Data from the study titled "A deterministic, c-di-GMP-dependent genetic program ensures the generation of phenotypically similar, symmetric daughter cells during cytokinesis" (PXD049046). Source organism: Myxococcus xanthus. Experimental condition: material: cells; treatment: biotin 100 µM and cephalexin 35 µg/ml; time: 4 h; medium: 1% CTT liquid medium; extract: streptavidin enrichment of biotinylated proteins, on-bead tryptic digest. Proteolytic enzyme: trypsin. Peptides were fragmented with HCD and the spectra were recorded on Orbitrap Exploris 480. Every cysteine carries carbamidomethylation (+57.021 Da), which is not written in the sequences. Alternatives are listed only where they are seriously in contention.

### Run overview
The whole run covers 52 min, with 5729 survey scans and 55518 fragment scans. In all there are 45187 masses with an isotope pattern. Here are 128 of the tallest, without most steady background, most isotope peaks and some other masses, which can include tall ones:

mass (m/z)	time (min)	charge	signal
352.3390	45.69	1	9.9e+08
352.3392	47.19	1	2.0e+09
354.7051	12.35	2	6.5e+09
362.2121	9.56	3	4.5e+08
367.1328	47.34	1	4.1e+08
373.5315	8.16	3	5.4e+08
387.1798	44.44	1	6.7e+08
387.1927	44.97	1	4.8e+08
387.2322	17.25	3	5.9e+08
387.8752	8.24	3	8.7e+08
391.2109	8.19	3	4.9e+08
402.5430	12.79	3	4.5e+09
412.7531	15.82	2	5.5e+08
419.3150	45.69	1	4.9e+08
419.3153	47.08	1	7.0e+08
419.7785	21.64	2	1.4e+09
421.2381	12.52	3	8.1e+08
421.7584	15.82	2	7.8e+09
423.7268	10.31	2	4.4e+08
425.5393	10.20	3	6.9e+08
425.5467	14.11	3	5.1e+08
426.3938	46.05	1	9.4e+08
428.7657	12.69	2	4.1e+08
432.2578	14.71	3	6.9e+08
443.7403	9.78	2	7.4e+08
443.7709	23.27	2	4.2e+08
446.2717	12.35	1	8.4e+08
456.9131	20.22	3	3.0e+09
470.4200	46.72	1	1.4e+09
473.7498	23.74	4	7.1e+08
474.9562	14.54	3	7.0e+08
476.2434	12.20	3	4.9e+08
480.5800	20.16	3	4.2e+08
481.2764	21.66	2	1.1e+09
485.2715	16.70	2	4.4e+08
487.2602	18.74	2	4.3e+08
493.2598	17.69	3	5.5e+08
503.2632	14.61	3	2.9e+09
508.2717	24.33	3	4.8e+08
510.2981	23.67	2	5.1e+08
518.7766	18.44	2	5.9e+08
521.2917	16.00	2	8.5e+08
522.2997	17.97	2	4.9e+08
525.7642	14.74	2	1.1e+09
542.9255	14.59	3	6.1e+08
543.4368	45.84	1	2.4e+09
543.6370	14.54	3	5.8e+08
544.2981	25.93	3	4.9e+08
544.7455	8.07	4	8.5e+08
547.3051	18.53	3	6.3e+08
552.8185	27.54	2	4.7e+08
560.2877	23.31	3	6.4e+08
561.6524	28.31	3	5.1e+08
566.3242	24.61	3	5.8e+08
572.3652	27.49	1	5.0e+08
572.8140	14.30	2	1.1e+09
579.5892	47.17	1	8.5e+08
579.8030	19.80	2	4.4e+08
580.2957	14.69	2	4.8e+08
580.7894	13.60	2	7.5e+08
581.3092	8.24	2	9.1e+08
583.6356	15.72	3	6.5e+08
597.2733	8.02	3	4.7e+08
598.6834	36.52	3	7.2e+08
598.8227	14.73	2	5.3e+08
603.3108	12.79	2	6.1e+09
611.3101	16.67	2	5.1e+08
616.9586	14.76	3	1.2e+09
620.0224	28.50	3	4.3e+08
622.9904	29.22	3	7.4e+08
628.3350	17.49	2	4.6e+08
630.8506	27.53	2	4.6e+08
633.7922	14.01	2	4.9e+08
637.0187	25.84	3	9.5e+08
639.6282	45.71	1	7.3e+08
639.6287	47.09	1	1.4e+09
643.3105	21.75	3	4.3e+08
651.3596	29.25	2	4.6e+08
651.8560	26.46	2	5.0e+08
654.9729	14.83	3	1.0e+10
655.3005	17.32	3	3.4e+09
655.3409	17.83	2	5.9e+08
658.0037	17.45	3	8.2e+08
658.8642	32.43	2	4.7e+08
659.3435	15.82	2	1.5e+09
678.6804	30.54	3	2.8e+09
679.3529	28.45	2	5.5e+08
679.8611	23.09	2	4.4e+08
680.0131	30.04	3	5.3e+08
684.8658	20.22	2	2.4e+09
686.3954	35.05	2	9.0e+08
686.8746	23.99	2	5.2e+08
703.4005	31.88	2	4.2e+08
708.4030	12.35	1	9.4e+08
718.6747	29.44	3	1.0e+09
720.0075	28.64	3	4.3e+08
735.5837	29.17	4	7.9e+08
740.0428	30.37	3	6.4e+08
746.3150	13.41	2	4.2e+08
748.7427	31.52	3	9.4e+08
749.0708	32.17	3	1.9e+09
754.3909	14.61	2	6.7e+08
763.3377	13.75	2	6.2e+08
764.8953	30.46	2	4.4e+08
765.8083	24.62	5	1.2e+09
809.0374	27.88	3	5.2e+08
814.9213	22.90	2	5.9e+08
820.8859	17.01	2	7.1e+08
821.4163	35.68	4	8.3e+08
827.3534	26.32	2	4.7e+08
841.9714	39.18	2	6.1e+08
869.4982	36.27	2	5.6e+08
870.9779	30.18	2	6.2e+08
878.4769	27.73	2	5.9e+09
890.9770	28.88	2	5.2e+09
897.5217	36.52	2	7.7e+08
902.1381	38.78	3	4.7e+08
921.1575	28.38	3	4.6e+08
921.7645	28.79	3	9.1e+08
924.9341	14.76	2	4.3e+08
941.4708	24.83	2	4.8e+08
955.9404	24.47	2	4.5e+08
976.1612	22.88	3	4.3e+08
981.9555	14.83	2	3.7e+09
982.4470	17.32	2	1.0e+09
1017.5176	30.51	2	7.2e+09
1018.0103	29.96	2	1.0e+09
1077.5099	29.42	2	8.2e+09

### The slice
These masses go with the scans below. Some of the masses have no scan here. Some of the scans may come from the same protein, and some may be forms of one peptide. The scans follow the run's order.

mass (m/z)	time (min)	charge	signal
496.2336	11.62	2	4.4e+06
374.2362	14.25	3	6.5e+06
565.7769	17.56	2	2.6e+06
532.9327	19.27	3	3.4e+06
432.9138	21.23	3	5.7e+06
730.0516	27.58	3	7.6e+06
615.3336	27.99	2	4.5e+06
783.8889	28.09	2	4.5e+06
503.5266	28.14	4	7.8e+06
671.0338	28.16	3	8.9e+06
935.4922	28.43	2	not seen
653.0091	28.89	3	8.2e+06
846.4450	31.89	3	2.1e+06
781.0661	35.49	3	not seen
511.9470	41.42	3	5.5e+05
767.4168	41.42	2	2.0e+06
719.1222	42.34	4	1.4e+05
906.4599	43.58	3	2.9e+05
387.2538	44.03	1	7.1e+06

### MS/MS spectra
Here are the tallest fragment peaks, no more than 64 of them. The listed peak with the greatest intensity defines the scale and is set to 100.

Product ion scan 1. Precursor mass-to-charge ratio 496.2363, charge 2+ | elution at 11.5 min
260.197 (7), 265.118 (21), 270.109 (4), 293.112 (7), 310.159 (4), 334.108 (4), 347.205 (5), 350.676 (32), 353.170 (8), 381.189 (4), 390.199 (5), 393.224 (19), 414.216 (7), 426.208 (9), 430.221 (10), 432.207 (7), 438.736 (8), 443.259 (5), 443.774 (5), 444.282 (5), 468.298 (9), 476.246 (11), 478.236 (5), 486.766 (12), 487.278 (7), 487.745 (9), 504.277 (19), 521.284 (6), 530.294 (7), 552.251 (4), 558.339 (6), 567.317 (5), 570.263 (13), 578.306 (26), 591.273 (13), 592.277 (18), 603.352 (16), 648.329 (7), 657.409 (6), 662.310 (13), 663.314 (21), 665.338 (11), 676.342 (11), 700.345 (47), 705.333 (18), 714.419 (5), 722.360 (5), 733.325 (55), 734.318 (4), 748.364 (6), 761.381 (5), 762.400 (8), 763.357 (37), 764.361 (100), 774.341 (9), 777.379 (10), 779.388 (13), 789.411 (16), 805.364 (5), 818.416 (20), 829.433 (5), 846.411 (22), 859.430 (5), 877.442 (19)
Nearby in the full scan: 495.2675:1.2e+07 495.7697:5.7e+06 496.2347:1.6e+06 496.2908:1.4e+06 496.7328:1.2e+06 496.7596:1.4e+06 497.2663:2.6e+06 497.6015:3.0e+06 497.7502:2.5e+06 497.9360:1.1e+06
Putative IDs:
  DSGEVSLER [70%]
Source protein: HTH HARE-type domain-containing protein (HNV28_36010, A0A7Y4IQN4), if the peptide is right
Identified fragments:
* 504.277 = y4
* 603.352 = y5
* 789.411 = y7
* 859.430 = y8-17

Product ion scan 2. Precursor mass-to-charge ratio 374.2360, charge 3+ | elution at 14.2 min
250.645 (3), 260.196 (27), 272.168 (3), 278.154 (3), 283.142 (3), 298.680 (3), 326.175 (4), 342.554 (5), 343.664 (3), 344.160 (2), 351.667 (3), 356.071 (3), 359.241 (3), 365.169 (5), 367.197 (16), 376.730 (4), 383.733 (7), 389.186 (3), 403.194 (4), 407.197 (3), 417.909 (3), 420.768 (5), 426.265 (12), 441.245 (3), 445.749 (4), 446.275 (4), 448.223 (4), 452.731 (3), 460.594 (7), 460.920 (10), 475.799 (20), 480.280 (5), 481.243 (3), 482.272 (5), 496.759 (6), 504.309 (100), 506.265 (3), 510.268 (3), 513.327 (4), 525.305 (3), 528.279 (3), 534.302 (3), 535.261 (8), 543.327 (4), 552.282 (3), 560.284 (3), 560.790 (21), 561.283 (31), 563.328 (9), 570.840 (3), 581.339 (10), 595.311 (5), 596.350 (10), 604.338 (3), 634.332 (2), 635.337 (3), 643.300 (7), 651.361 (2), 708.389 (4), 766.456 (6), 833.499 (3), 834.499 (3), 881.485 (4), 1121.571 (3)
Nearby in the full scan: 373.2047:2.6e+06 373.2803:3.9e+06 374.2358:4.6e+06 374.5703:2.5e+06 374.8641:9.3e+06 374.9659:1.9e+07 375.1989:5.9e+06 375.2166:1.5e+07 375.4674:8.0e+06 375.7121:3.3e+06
Putative IDs:
  LGVVRPPVQR [99%]
Source protein: Conserved domain protein (MXAN_6050, Q1CZI8)
Identified fragments:
* 596.350 = y5
* 298.680 = y5^2+
* 376.730 = y6^2+
* 426.265 = y7^2+
* 475.799 = y8^2+
* 504.309 = y9^2+
* 482.272 = y4-17
* 834.499 = y7-17
Probable co-eluting peptide: DGNKLDLYGK [z=3] - y3 367.197, y4 480.280, b5 528.279, y5 595.311, b6 643.300, y6 708.389

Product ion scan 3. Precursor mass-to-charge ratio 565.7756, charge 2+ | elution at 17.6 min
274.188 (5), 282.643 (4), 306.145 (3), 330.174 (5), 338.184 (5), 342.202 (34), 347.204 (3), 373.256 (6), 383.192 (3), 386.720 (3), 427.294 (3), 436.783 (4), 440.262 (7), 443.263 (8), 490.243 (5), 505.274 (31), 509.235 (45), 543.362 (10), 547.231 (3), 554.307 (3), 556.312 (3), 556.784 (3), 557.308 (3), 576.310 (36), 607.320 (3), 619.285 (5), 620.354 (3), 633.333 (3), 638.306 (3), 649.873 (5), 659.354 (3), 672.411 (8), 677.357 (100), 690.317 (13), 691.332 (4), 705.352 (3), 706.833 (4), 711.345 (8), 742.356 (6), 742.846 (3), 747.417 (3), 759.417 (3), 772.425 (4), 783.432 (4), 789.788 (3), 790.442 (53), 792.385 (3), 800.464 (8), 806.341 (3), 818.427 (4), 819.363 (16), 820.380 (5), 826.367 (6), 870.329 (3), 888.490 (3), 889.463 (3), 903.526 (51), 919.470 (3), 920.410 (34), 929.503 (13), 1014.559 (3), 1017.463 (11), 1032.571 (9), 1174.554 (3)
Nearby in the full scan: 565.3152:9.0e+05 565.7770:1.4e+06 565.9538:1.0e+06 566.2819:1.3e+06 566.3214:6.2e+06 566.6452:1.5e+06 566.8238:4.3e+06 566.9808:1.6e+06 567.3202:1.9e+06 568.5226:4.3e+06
Putative IDs:
  LPTEAEWER [99%]
Source protein: Sulfatase-modifying factor enzyme-like domain-containing protein (MXAN_3455, Q1D6S1)
Identified fragments:
* 490.243 = y3
* 619.285 = y4
* 690.317 = y5
* 819.363 = y6
* 920.410 = y7
* 1017.463 = y8
* 509.235 = y8^2+
Probable co-eluting peptide: VELLTAGTTAR [z=2] - b3 342.202, y3 347.204, y5 505.274, y6 576.310, y7 677.357, y8 790.442, y9 903.526, y10 1032.571

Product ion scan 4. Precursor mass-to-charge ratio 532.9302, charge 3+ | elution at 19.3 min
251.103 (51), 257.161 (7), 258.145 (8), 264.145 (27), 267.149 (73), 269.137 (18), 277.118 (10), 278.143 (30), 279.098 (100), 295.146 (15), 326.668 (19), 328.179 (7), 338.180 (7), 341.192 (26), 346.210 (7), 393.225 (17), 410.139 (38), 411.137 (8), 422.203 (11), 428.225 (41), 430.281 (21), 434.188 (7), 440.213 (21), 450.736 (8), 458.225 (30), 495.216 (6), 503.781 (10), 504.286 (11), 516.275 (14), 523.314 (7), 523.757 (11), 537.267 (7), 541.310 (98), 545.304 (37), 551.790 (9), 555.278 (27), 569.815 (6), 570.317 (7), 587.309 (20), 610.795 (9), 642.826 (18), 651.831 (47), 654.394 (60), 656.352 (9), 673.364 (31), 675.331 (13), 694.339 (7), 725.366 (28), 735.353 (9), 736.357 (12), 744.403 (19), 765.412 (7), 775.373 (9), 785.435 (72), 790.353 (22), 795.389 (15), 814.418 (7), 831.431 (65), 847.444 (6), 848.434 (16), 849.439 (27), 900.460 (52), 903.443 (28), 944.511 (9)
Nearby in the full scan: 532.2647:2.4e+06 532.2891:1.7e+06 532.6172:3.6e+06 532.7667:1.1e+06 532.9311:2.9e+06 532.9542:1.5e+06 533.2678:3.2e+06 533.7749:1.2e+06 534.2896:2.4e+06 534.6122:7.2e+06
Putative IDs:
  FFEAAKLDAEEAQK [90%]
Source protein: HTH HARE-type domain-containing protein (HNV28_36010, A0A7Y4IQN4)
Identified fragments:
* 346.210 = y3
* 675.331 = y6
* 790.353 = y7
* 903.443 = y8
* 516.275 = y9^2+
* 551.790 = y10^2+
* 587.309 = y11^2+
* 651.831 = y12^2+
* 725.366 = y13^2+
* 295.146 = b2
* 257.161 = y2-18
* 258.145 = y2-17
* 458.225 = y4-17
* 642.826 = y12-18^2+
* 267.149 = a2

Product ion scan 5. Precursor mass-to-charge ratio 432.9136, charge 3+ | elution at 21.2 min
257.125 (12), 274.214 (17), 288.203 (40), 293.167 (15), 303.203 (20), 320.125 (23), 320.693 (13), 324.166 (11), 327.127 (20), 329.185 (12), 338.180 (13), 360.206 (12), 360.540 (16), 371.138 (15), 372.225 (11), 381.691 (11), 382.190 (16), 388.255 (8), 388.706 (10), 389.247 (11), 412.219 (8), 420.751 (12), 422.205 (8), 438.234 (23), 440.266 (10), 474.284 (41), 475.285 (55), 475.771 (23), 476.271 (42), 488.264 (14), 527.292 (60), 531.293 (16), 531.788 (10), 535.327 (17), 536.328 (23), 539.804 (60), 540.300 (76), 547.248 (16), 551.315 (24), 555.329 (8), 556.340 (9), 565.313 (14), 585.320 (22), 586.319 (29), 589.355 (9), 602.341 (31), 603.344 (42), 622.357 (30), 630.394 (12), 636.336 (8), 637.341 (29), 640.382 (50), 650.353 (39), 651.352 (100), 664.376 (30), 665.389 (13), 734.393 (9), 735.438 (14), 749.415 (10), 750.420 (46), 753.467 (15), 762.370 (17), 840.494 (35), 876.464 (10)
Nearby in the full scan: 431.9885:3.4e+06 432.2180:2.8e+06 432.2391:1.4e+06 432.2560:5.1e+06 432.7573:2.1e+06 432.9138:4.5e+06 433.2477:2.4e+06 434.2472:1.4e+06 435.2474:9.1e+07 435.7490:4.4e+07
Putative IDs:
  SIQQSLLSHVGK [99%]
Source protein: HTH HARE-type domain-containing protein (HNV28_36010, A0A7Y4IQN4)
Identified fragments:
* 303.203 = y3
* 440.266 = y4
* 527.292 = y5
* 640.382 = y6
* 320.693 = y6^2+
* 753.467 = y7
* 840.494 = y8
* 420.751 = y8^2+
* 329.185 = b3
* 622.357 = y6-18
* 735.438 = y7-18
* 475.771 = y9-18^2+
* 476.271 = y9-17^2+
* 539.804 = y10-18^2+
* 540.300 = y10-17^2+
* 324.166 = int SHV
* 338.180 = int LSH

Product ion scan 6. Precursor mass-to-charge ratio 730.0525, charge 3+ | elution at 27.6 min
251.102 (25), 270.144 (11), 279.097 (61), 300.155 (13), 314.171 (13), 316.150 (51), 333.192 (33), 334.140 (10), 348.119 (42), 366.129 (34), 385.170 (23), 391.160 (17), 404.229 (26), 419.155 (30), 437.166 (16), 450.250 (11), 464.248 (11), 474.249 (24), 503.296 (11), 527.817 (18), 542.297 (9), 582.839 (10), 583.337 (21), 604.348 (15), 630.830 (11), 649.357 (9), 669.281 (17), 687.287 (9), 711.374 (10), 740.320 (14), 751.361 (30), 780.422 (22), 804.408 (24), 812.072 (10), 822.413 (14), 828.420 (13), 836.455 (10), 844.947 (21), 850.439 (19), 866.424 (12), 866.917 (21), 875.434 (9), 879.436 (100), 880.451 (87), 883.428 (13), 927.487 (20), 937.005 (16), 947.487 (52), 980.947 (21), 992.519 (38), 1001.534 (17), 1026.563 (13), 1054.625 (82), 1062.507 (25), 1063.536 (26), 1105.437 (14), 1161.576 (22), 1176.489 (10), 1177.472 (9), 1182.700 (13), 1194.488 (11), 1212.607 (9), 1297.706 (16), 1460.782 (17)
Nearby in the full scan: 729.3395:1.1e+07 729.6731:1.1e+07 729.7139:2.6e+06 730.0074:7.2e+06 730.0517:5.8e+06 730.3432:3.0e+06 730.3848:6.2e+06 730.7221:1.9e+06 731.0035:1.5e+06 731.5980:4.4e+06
Putative IDs:
  SVEIAEVYDQPEALEVIKR [99%]
Source protein: inorganic diphosphatase (BHS09_27900, A0AAE6KUR4)
Identified fragments:
* 1054.625 = y9
* 527.817 = y9^2+
* 1182.700 = y10
* 1297.706 = y11
* 649.357 = y11^2+
* 1460.782 = y12
* 780.422 = y13^2+
* 844.947 = y14^2+
* 880.451 = y15^2+
* 937.005 = y16^2+
* 1001.534 = y17^2+
* 316.150 = b3
* 582.839 = y10-18^2+
* 583.337 = y10-17^2+
* 992.519 = y17-18^2+
* 300.155 = int AEV
* 314.171 = int EIA

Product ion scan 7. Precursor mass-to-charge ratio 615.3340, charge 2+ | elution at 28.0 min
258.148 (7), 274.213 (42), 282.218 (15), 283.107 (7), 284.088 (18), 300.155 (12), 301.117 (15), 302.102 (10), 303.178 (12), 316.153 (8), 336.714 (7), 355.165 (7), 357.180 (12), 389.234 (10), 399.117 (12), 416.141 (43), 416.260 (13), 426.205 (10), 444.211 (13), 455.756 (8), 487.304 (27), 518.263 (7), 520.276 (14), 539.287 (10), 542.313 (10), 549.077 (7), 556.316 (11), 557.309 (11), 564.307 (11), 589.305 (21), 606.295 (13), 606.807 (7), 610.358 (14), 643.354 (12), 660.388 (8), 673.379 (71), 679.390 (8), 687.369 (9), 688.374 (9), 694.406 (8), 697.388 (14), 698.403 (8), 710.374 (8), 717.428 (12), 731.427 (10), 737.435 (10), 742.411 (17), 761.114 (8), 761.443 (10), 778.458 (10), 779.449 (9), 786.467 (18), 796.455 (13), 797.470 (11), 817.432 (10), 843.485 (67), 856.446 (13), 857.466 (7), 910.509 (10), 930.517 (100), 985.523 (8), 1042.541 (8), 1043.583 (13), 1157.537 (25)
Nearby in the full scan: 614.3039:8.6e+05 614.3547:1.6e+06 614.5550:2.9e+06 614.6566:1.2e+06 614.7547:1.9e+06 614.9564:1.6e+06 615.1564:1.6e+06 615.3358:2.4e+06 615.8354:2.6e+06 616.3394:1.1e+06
Putative IDs:
  ADISGLWALQR [99%]
Source protein: Conserved domain protein (MXAN_6050, Q1CZI8)
Identified fragments:
* 303.178 = y2
* 416.260 = y3
* 487.304 = y4
* 673.379 = y5
* 786.467 = y6
* 843.485 = y7
* 930.517 = y8
* 1043.583 = y9
* 300.155 = b3
* 444.211 = b5
* 426.205 = b5-18
* 539.287 = b6-18
* 316.153 = int DIS

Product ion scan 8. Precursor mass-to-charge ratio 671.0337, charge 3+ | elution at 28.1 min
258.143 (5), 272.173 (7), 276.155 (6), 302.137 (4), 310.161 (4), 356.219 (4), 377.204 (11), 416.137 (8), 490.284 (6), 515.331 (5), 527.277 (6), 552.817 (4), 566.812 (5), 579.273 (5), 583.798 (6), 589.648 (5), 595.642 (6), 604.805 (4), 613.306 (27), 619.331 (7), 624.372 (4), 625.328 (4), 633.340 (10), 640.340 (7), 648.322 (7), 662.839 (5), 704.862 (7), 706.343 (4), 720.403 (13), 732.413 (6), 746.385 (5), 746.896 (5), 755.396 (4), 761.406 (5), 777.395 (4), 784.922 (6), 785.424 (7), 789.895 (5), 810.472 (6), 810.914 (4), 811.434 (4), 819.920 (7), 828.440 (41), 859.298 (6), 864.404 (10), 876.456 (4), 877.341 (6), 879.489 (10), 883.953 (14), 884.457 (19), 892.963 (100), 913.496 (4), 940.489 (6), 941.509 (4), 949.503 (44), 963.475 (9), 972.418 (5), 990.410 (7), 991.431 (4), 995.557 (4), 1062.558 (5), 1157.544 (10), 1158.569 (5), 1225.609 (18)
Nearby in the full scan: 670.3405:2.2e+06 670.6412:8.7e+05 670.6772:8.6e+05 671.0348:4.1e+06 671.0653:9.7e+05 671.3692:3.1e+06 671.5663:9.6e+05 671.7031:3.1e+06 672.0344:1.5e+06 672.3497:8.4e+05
Putative IDs:
  ILESEGRPLHFLEITEK [99%]
Source protein: HTH HARE-type domain-containing protein (HNV28_36010, A0A7Y4IQN4)
Identified fragments:
* 276.155 = y2
* 377.204 = y3
* 490.284 = y4
* 619.331 = y5
* 732.413 = y6
* 879.489 = y7
* 720.403 = y12^2+
* 784.922 = y13^2+
* 828.440 = y14^2+
* 892.963 = y15^2+
* 595.642 = y15^3+
* 949.503 = y16^2+
* 633.340 = y16^3+
* 356.219 = b3
* 785.424 = b7
* 995.557 = b9
* 566.812 = b10^2+
* 640.340 = b11^2+
* 761.406 = b13^2+
* 258.143 = y2-18
* 819.920 = y14-17^2+
* 883.953 = y15-18^2+
* 884.457 = y15-17^2+
* 940.489 = y16-18^2+

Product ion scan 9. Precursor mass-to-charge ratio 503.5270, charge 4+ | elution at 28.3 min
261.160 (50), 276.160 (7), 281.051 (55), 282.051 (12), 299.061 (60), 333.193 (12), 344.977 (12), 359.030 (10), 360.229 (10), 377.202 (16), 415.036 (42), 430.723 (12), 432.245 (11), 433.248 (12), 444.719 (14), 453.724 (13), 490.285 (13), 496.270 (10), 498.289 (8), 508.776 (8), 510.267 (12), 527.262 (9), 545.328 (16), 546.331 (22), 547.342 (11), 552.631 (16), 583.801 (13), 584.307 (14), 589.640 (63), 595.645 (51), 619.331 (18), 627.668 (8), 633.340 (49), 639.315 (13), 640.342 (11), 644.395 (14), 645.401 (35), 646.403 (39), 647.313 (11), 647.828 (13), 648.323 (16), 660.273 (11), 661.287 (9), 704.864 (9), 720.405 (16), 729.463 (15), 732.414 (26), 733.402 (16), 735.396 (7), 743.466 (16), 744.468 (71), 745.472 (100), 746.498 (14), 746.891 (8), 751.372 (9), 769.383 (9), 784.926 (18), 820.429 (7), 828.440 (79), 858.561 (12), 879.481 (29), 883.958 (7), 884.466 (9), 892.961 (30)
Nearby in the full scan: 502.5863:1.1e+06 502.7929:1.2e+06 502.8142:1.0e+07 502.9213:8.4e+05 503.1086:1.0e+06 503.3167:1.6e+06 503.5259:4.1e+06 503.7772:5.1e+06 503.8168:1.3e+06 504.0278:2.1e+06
The same neutral mass as scan 8, at another charge and at about the same time. Shared peaks include that scan's y6, y7, y12^2+, y13^2+, y14^2+, y15^2+, y15^3+ and y16^3+.
Putative IDs:
  ILESEGRPLHFLEITEK [99%]
Source protein: HTH HARE-type domain-containing protein (HNV28_36010, A0A7Y4IQN4)
Identified fragments:
* 276.160 = y2
* 377.202 = y3
* 490.285 = y4
* 619.331 = y5
* 732.414 = y6
* 879.481 = y7
* 508.776 = y8^2+
* 720.405 = y12^2+
* 784.926 = y13^2+
* 828.440 = y14^2+
* 552.631 = y14^3+
* 892.961 = y15^2+
* 595.645 = y15^3+
* 633.340 = y16^3+
* 498.289 = b9^2+
* 640.342 = b11^2+
* 883.958 = y15-18^2+
* 527.262 = int HFLE
* 884.466 = y15-18^2+ iso1
Probable co-eluting peptide: FLVVLGEVK [z=2] - b2 261.160, b3 360.229, y4 432.245, y5 545.328, y6 644.395, y7 743.466

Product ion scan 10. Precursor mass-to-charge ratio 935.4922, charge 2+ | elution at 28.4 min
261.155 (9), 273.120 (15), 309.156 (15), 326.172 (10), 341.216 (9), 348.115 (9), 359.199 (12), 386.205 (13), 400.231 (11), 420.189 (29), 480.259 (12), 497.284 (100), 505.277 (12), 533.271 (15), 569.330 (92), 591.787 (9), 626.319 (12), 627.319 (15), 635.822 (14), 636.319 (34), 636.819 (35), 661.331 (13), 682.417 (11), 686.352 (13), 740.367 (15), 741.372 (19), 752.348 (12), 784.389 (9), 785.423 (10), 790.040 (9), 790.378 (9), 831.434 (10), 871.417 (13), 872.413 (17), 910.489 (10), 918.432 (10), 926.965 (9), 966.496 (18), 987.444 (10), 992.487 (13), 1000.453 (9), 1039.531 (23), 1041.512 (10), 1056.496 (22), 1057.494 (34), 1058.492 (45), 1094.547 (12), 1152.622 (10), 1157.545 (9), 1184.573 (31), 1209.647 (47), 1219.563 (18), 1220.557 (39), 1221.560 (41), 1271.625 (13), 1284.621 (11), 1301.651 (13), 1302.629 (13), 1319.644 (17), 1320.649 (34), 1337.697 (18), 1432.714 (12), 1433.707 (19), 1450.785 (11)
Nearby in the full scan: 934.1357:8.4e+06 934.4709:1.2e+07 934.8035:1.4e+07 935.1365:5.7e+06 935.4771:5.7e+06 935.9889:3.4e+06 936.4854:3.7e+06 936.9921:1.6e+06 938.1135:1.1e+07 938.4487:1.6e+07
Putative IDs:
  FSGQLQGLENNLPIDPK [99%]
Source protein: Conserved domain protein (MXAN_6050, Q1CZI8)
Identified fragments:
* 359.199 = y3
* 569.330 = y5
* 682.417 = y6
* 910.489 = y8
* 1039.531 = y9
* 1152.622 = y10
* 1209.647 = y11
* 1337.697 = y12
* 1450.785 = y13
* 420.189 = b4
* 533.271 = b5
* 661.331 = b6
* 831.434 = b8
* 1301.651 = b12
* 1056.496 = b10-18
* 1057.494 = b10-17
* 1284.621 = b12-17
* 505.277 = a5
* 926.965 = p-17^2+
* 273.120 = int SGQ
* 326.172 = int PID
* 386.205 = int SGQL
Probable co-eluting peptide: VIQTDNLEASQAVLVYGQMNEPPGAR [z=3] - b3 341.216, y4 400.231, y5 497.284, y7 740.367

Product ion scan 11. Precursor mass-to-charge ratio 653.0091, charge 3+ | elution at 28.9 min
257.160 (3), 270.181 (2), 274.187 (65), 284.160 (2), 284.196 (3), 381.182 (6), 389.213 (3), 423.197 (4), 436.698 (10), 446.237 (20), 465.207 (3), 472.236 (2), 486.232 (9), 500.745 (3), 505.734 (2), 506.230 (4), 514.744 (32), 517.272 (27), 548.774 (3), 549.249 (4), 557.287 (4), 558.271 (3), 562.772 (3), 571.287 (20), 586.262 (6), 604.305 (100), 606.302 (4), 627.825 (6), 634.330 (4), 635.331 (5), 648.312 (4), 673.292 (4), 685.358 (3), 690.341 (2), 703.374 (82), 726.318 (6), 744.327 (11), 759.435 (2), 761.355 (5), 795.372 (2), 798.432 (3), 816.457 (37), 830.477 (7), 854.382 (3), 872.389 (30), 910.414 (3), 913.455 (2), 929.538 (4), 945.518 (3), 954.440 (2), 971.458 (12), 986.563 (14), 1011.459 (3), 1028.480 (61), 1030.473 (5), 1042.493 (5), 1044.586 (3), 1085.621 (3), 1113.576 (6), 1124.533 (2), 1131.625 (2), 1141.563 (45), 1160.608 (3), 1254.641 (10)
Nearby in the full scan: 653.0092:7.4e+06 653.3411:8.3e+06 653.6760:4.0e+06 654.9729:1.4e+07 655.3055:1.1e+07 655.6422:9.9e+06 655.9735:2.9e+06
Putative IDs:
  DLGHYSAQVGLLVSAGDVR [99%]
Source protein: HTH HARE-type domain-containing protein (HNV28_36010, A0A7Y4IQN4)
Identified fragments:
* 274.187 = y2
* 389.213 = y3
* 446.237 = y4
* 517.272 = y5
* 604.305 = y6
* 703.374 = y7
* 816.457 = y8
* 929.538 = y9
* 986.563 = y10
* 1085.621 = y11
* 423.197 = b4
* 586.262 = b5
* 673.292 = b6
* 744.327 = b7
* 872.389 = b8
* 436.698 = b8^2+
* 971.458 = b9
* 486.232 = b9^2+
* 1028.480 = b10
* 514.744 = b10^2+
* 1141.563 = b11
* 571.287 = b11^2+
* 1254.641 = b12
* 627.825 = b12^2+
* 257.160 = y2-17
* 685.358 = y7-18
* 726.318 = b7-18
* 854.382 = b8-18
* 1011.459 = b10-17
* 505.734 = b10-18^2+
* 506.230 = b10-17^2+
* 1124.533 = b11-17
* 562.772 = b11-17^2+
* 270.181 = int VGL
* 284.196 = int GLL
Probable co-eluting peptide: KGAFVVGSAAGVDFVMGDAR [z=3] - y5 549.249, y6 648.312, y8 910.414, b11 945.518, b12 1044.586

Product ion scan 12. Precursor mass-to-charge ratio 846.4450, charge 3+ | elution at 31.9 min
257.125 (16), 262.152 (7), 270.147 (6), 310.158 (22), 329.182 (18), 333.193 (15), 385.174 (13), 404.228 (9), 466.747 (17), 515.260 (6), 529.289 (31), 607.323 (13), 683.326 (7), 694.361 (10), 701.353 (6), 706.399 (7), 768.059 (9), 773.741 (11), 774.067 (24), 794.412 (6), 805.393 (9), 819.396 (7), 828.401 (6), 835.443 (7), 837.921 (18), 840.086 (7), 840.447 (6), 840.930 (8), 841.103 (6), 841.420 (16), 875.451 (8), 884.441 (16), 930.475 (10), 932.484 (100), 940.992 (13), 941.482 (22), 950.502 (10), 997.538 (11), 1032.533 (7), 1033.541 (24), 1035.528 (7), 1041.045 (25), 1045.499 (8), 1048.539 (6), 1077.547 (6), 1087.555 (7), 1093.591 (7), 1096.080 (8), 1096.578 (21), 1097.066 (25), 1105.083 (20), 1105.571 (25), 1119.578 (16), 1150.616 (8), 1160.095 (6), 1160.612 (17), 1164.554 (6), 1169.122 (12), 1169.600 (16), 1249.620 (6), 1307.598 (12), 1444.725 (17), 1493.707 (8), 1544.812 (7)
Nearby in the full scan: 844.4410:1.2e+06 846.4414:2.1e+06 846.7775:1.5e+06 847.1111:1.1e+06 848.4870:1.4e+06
Against scan 5, the neutral mass is about 1240.59 Da heavier. The peaks in common include scan 5's b3. Moved by the same mass, divided by the ion's charge: scan 5's y6^2+ to 940.992 (y15^2+ here), y8^2+ to 1041.045 (y17^2+ here).
Putative IDs:
  SIQQSLLSHVGK[Biotin]TPEVTMLSR [90%]
Source protein: HTH HARE-type domain-containing protein (HNV28_36010, A0A7Y4IQN4)
Identified fragments:
* 262.152 = y2
* 607.323 = y5
* 706.399 = y6
* 835.443 = y7
* 932.484 = y8
* 466.747 = y8^2+
* 1033.541 = y9
* 694.361 = y10^2+
* 1444.725 = y11
* 840.930 = y13^2+
* 884.441 = y14^2+
* 940.992 = y15^2+
* 997.538 = y16^2+
* 1041.045 = y17^2+
* 1105.083 = y18^2+
* 1169.122 = y19^2+
* 329.182 = b3
* 1093.591 = b10
* 1150.616 = b11
* 875.451 = y14-18^2+
* 1032.533 = y17-17^2+
* 1096.080 = y18-18^2+
* 1096.578 = y18-17^2+
* 1160.095 = y19-18^2+
* 1160.612 = y19-17^2+
* 794.412 = b13-18^2+
* 840.447 = p-18^3+
* 257.125 = int QQ

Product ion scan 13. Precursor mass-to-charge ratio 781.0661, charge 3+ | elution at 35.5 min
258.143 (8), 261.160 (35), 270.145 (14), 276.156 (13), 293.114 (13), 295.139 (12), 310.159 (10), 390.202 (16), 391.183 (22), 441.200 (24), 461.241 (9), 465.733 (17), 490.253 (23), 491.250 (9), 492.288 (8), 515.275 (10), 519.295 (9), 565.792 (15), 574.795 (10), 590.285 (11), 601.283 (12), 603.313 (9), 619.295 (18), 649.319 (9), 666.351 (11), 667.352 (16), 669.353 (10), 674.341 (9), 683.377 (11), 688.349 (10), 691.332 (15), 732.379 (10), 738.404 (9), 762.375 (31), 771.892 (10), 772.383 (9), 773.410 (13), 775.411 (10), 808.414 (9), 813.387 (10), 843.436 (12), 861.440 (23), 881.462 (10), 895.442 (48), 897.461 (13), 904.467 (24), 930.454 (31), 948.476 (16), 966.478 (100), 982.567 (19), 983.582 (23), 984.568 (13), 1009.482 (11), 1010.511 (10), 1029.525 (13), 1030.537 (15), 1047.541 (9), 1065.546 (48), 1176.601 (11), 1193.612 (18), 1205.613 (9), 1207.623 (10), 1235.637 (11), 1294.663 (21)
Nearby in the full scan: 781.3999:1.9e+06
Putative IDs:
  FLEAETAVSVTQVALYEVDEK [98%]
Source protein: HTH HARE-type domain-containing protein (HNV28_36010, A0A7Y4IQN4)
Identified fragments:
* 276.156 = y2
* 391.183 = y3
* 490.253 = y4
* 619.295 = y5
* 895.442 = y7
* 966.478 = y8
* 1065.546 = y9
* 1193.612 = y10
* 1294.663 = y11
* 261.160 = b2
* 390.202 = b3
* 461.241 = b4
* 590.285 = b5
* 691.332 = b6
* 762.375 = b7
* 861.440 = b8
* 948.476 = b9
* 1047.541 = b10
* 258.143 = y2-18
* 601.283 = y5-18
* 732.379 = y13-17^2+
* 843.436 = b8-18
* 930.454 = b9-18
* 1029.525 = b10-18
* 293.114 = int YE
* 1030.537 = b10-18 iso1

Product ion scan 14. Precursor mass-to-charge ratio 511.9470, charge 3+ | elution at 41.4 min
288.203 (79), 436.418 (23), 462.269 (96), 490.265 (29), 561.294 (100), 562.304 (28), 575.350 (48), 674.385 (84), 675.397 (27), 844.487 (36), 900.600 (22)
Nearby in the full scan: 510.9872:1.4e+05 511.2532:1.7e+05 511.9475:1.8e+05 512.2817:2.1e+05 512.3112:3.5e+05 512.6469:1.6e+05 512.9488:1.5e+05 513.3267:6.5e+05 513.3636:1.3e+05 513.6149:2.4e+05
Putative IDs:
  DALAATFGILASDLR [90%]
Source protein: SWIM-type domain-containing protein (BHS09_00630, A0AAE6FUF1)
Identified fragments:
* 288.203 = y2
* 490.265 = y4
* 561.294 = y5
* 674.385 = y6
* 844.487 = y8

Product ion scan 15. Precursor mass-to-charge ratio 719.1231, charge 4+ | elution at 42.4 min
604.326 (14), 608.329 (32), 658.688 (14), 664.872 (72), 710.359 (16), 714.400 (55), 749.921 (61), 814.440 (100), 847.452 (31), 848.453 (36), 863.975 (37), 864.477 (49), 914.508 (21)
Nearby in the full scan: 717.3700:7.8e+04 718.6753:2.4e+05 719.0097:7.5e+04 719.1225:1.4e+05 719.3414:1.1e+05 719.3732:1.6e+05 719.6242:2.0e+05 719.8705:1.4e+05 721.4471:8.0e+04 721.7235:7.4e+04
Putative IDs:
  VKELCAEDTTVEAVLTALLEDNQRR [90%]
Source protein: HTH HARE-type domain-containing protein (HNV28_36010, A0A7Y4IQN4)
Identified fragments:
* 608.329 = y10^2+
* 664.872 = y11^2+
* 714.400 = y12^2+
* 749.921 = y13^2+
* 814.440 = y14^2+
* 863.975 = y15^2+
* 914.508 = y16^2+
* 864.477 = y15^2+ iso1

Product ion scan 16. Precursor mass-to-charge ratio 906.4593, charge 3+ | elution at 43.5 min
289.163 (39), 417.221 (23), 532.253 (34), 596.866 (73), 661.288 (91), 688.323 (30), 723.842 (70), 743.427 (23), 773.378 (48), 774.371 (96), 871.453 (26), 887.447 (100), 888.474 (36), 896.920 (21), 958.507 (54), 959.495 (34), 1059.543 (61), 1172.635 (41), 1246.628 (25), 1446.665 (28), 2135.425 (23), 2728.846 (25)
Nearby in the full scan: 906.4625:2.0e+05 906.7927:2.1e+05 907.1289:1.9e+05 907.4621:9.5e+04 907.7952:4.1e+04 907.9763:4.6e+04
Putative IDs:
  VKELCAEDTTVEAVLTALLEDNQR [90%]
Source protein: HTH HARE-type domain-containing protein (HNV28_36010, A0A7Y4IQN4)
Identified fragments:
* 417.221 = y3
* 532.253 = y4
* 661.288 = y5
* 774.371 = y6
* 887.447 = y7
* 958.507 = y8
* 1059.543 = y9
* 1172.635 = y10
* 688.323 = b12^2+
* 1446.665 = b13
* 723.842 = b13^2+
* 773.378 = b14^2+
* 871.453 = b16-18^2+

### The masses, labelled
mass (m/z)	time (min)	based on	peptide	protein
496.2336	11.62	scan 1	DSGEVSLER (uncertain)	HTH HARE-type domain-containing protein (A0A7Y4IQN4), if the peptide is right
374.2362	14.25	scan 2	LGVVRPPVQR	Conserved domain protein (Q1CZI8)
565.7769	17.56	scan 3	LPTEAEWER	Sulfatase-modifying factor enzyme-like domain-containing protein (Q1D6S1)
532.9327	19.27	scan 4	FFEAAKLDAEEAQK	HTH HARE-type domain-containing protein (A0A7Y4IQN4)
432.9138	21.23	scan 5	SIQQSLLSHVGK	HTH HARE-type domain-containing protein (A0A7Y4IQN4)
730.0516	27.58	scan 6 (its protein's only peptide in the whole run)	SVEIAEVYDQPEALEVIKR	inorganic diphosphatase (A0AAE6KUR4) (rests on one peptide)
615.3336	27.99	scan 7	ADISGLWALQR	Conserved domain protein (Q1CZI8)
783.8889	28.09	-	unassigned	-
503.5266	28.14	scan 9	ILESEGRPLHFLEITEK	HTH HARE-type domain-containing protein (A0A7Y4IQN4)
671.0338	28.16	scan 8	ILESEGRPLHFLEITEK	HTH HARE-type domain-containing protein (A0A7Y4IQN4)
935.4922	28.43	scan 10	FSGQLQGLENNLPIDPK	Conserved domain protein (Q1CZI8)
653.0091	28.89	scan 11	DLGHYSAQVGLLVSAGDVR	HTH HARE-type domain-containing protein (A0A7Y4IQN4)
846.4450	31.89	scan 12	SIQQSLLSHVGK[Biotin]TPEVTMLSR	HTH HARE-type domain-containing protein (A0A7Y4IQN4)
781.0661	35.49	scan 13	FLEAETAVSVTQVALYEVDEK	HTH HARE-type domain-containing protein (A0A7Y4IQN4)
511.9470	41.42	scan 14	DALAATFGILASDLR	SWIM-type domain-containing protein (A0AAE6FUF1)
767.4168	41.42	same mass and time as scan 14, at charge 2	DALAATFGILASDLR	SWIM-type domain-containing protein (A0AAE6FUF1)
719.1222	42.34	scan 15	VKELCAEDTTVEAVLTALLEDNQRR	HTH HARE-type domain-containing protein (A0A7Y4IQN4)
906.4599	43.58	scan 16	VKELCAEDTTVEAVLTALLEDNQR	HTH HARE-type domain-containing protein (A0A7Y4IQN4)
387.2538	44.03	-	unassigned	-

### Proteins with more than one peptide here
- Scans 2, 7 and 10: 3 peptides of Conserved domain protein (MXAN_6050, Q1CZI8). These scans cover residues 351-367, 495-505 and 602-611 of its 639 residues.
- Scans 4, 5, 8, 9, 11, 12, 13, 15 and 16: 8 peptides of HTH HARE-type domain-containing protein (HNV28_36010, A0A7Y4IQN4). These scans cover residues 10-47, 168-192, 354-372 and 398-432 of its 803 residues. Scan 1 may belong here too.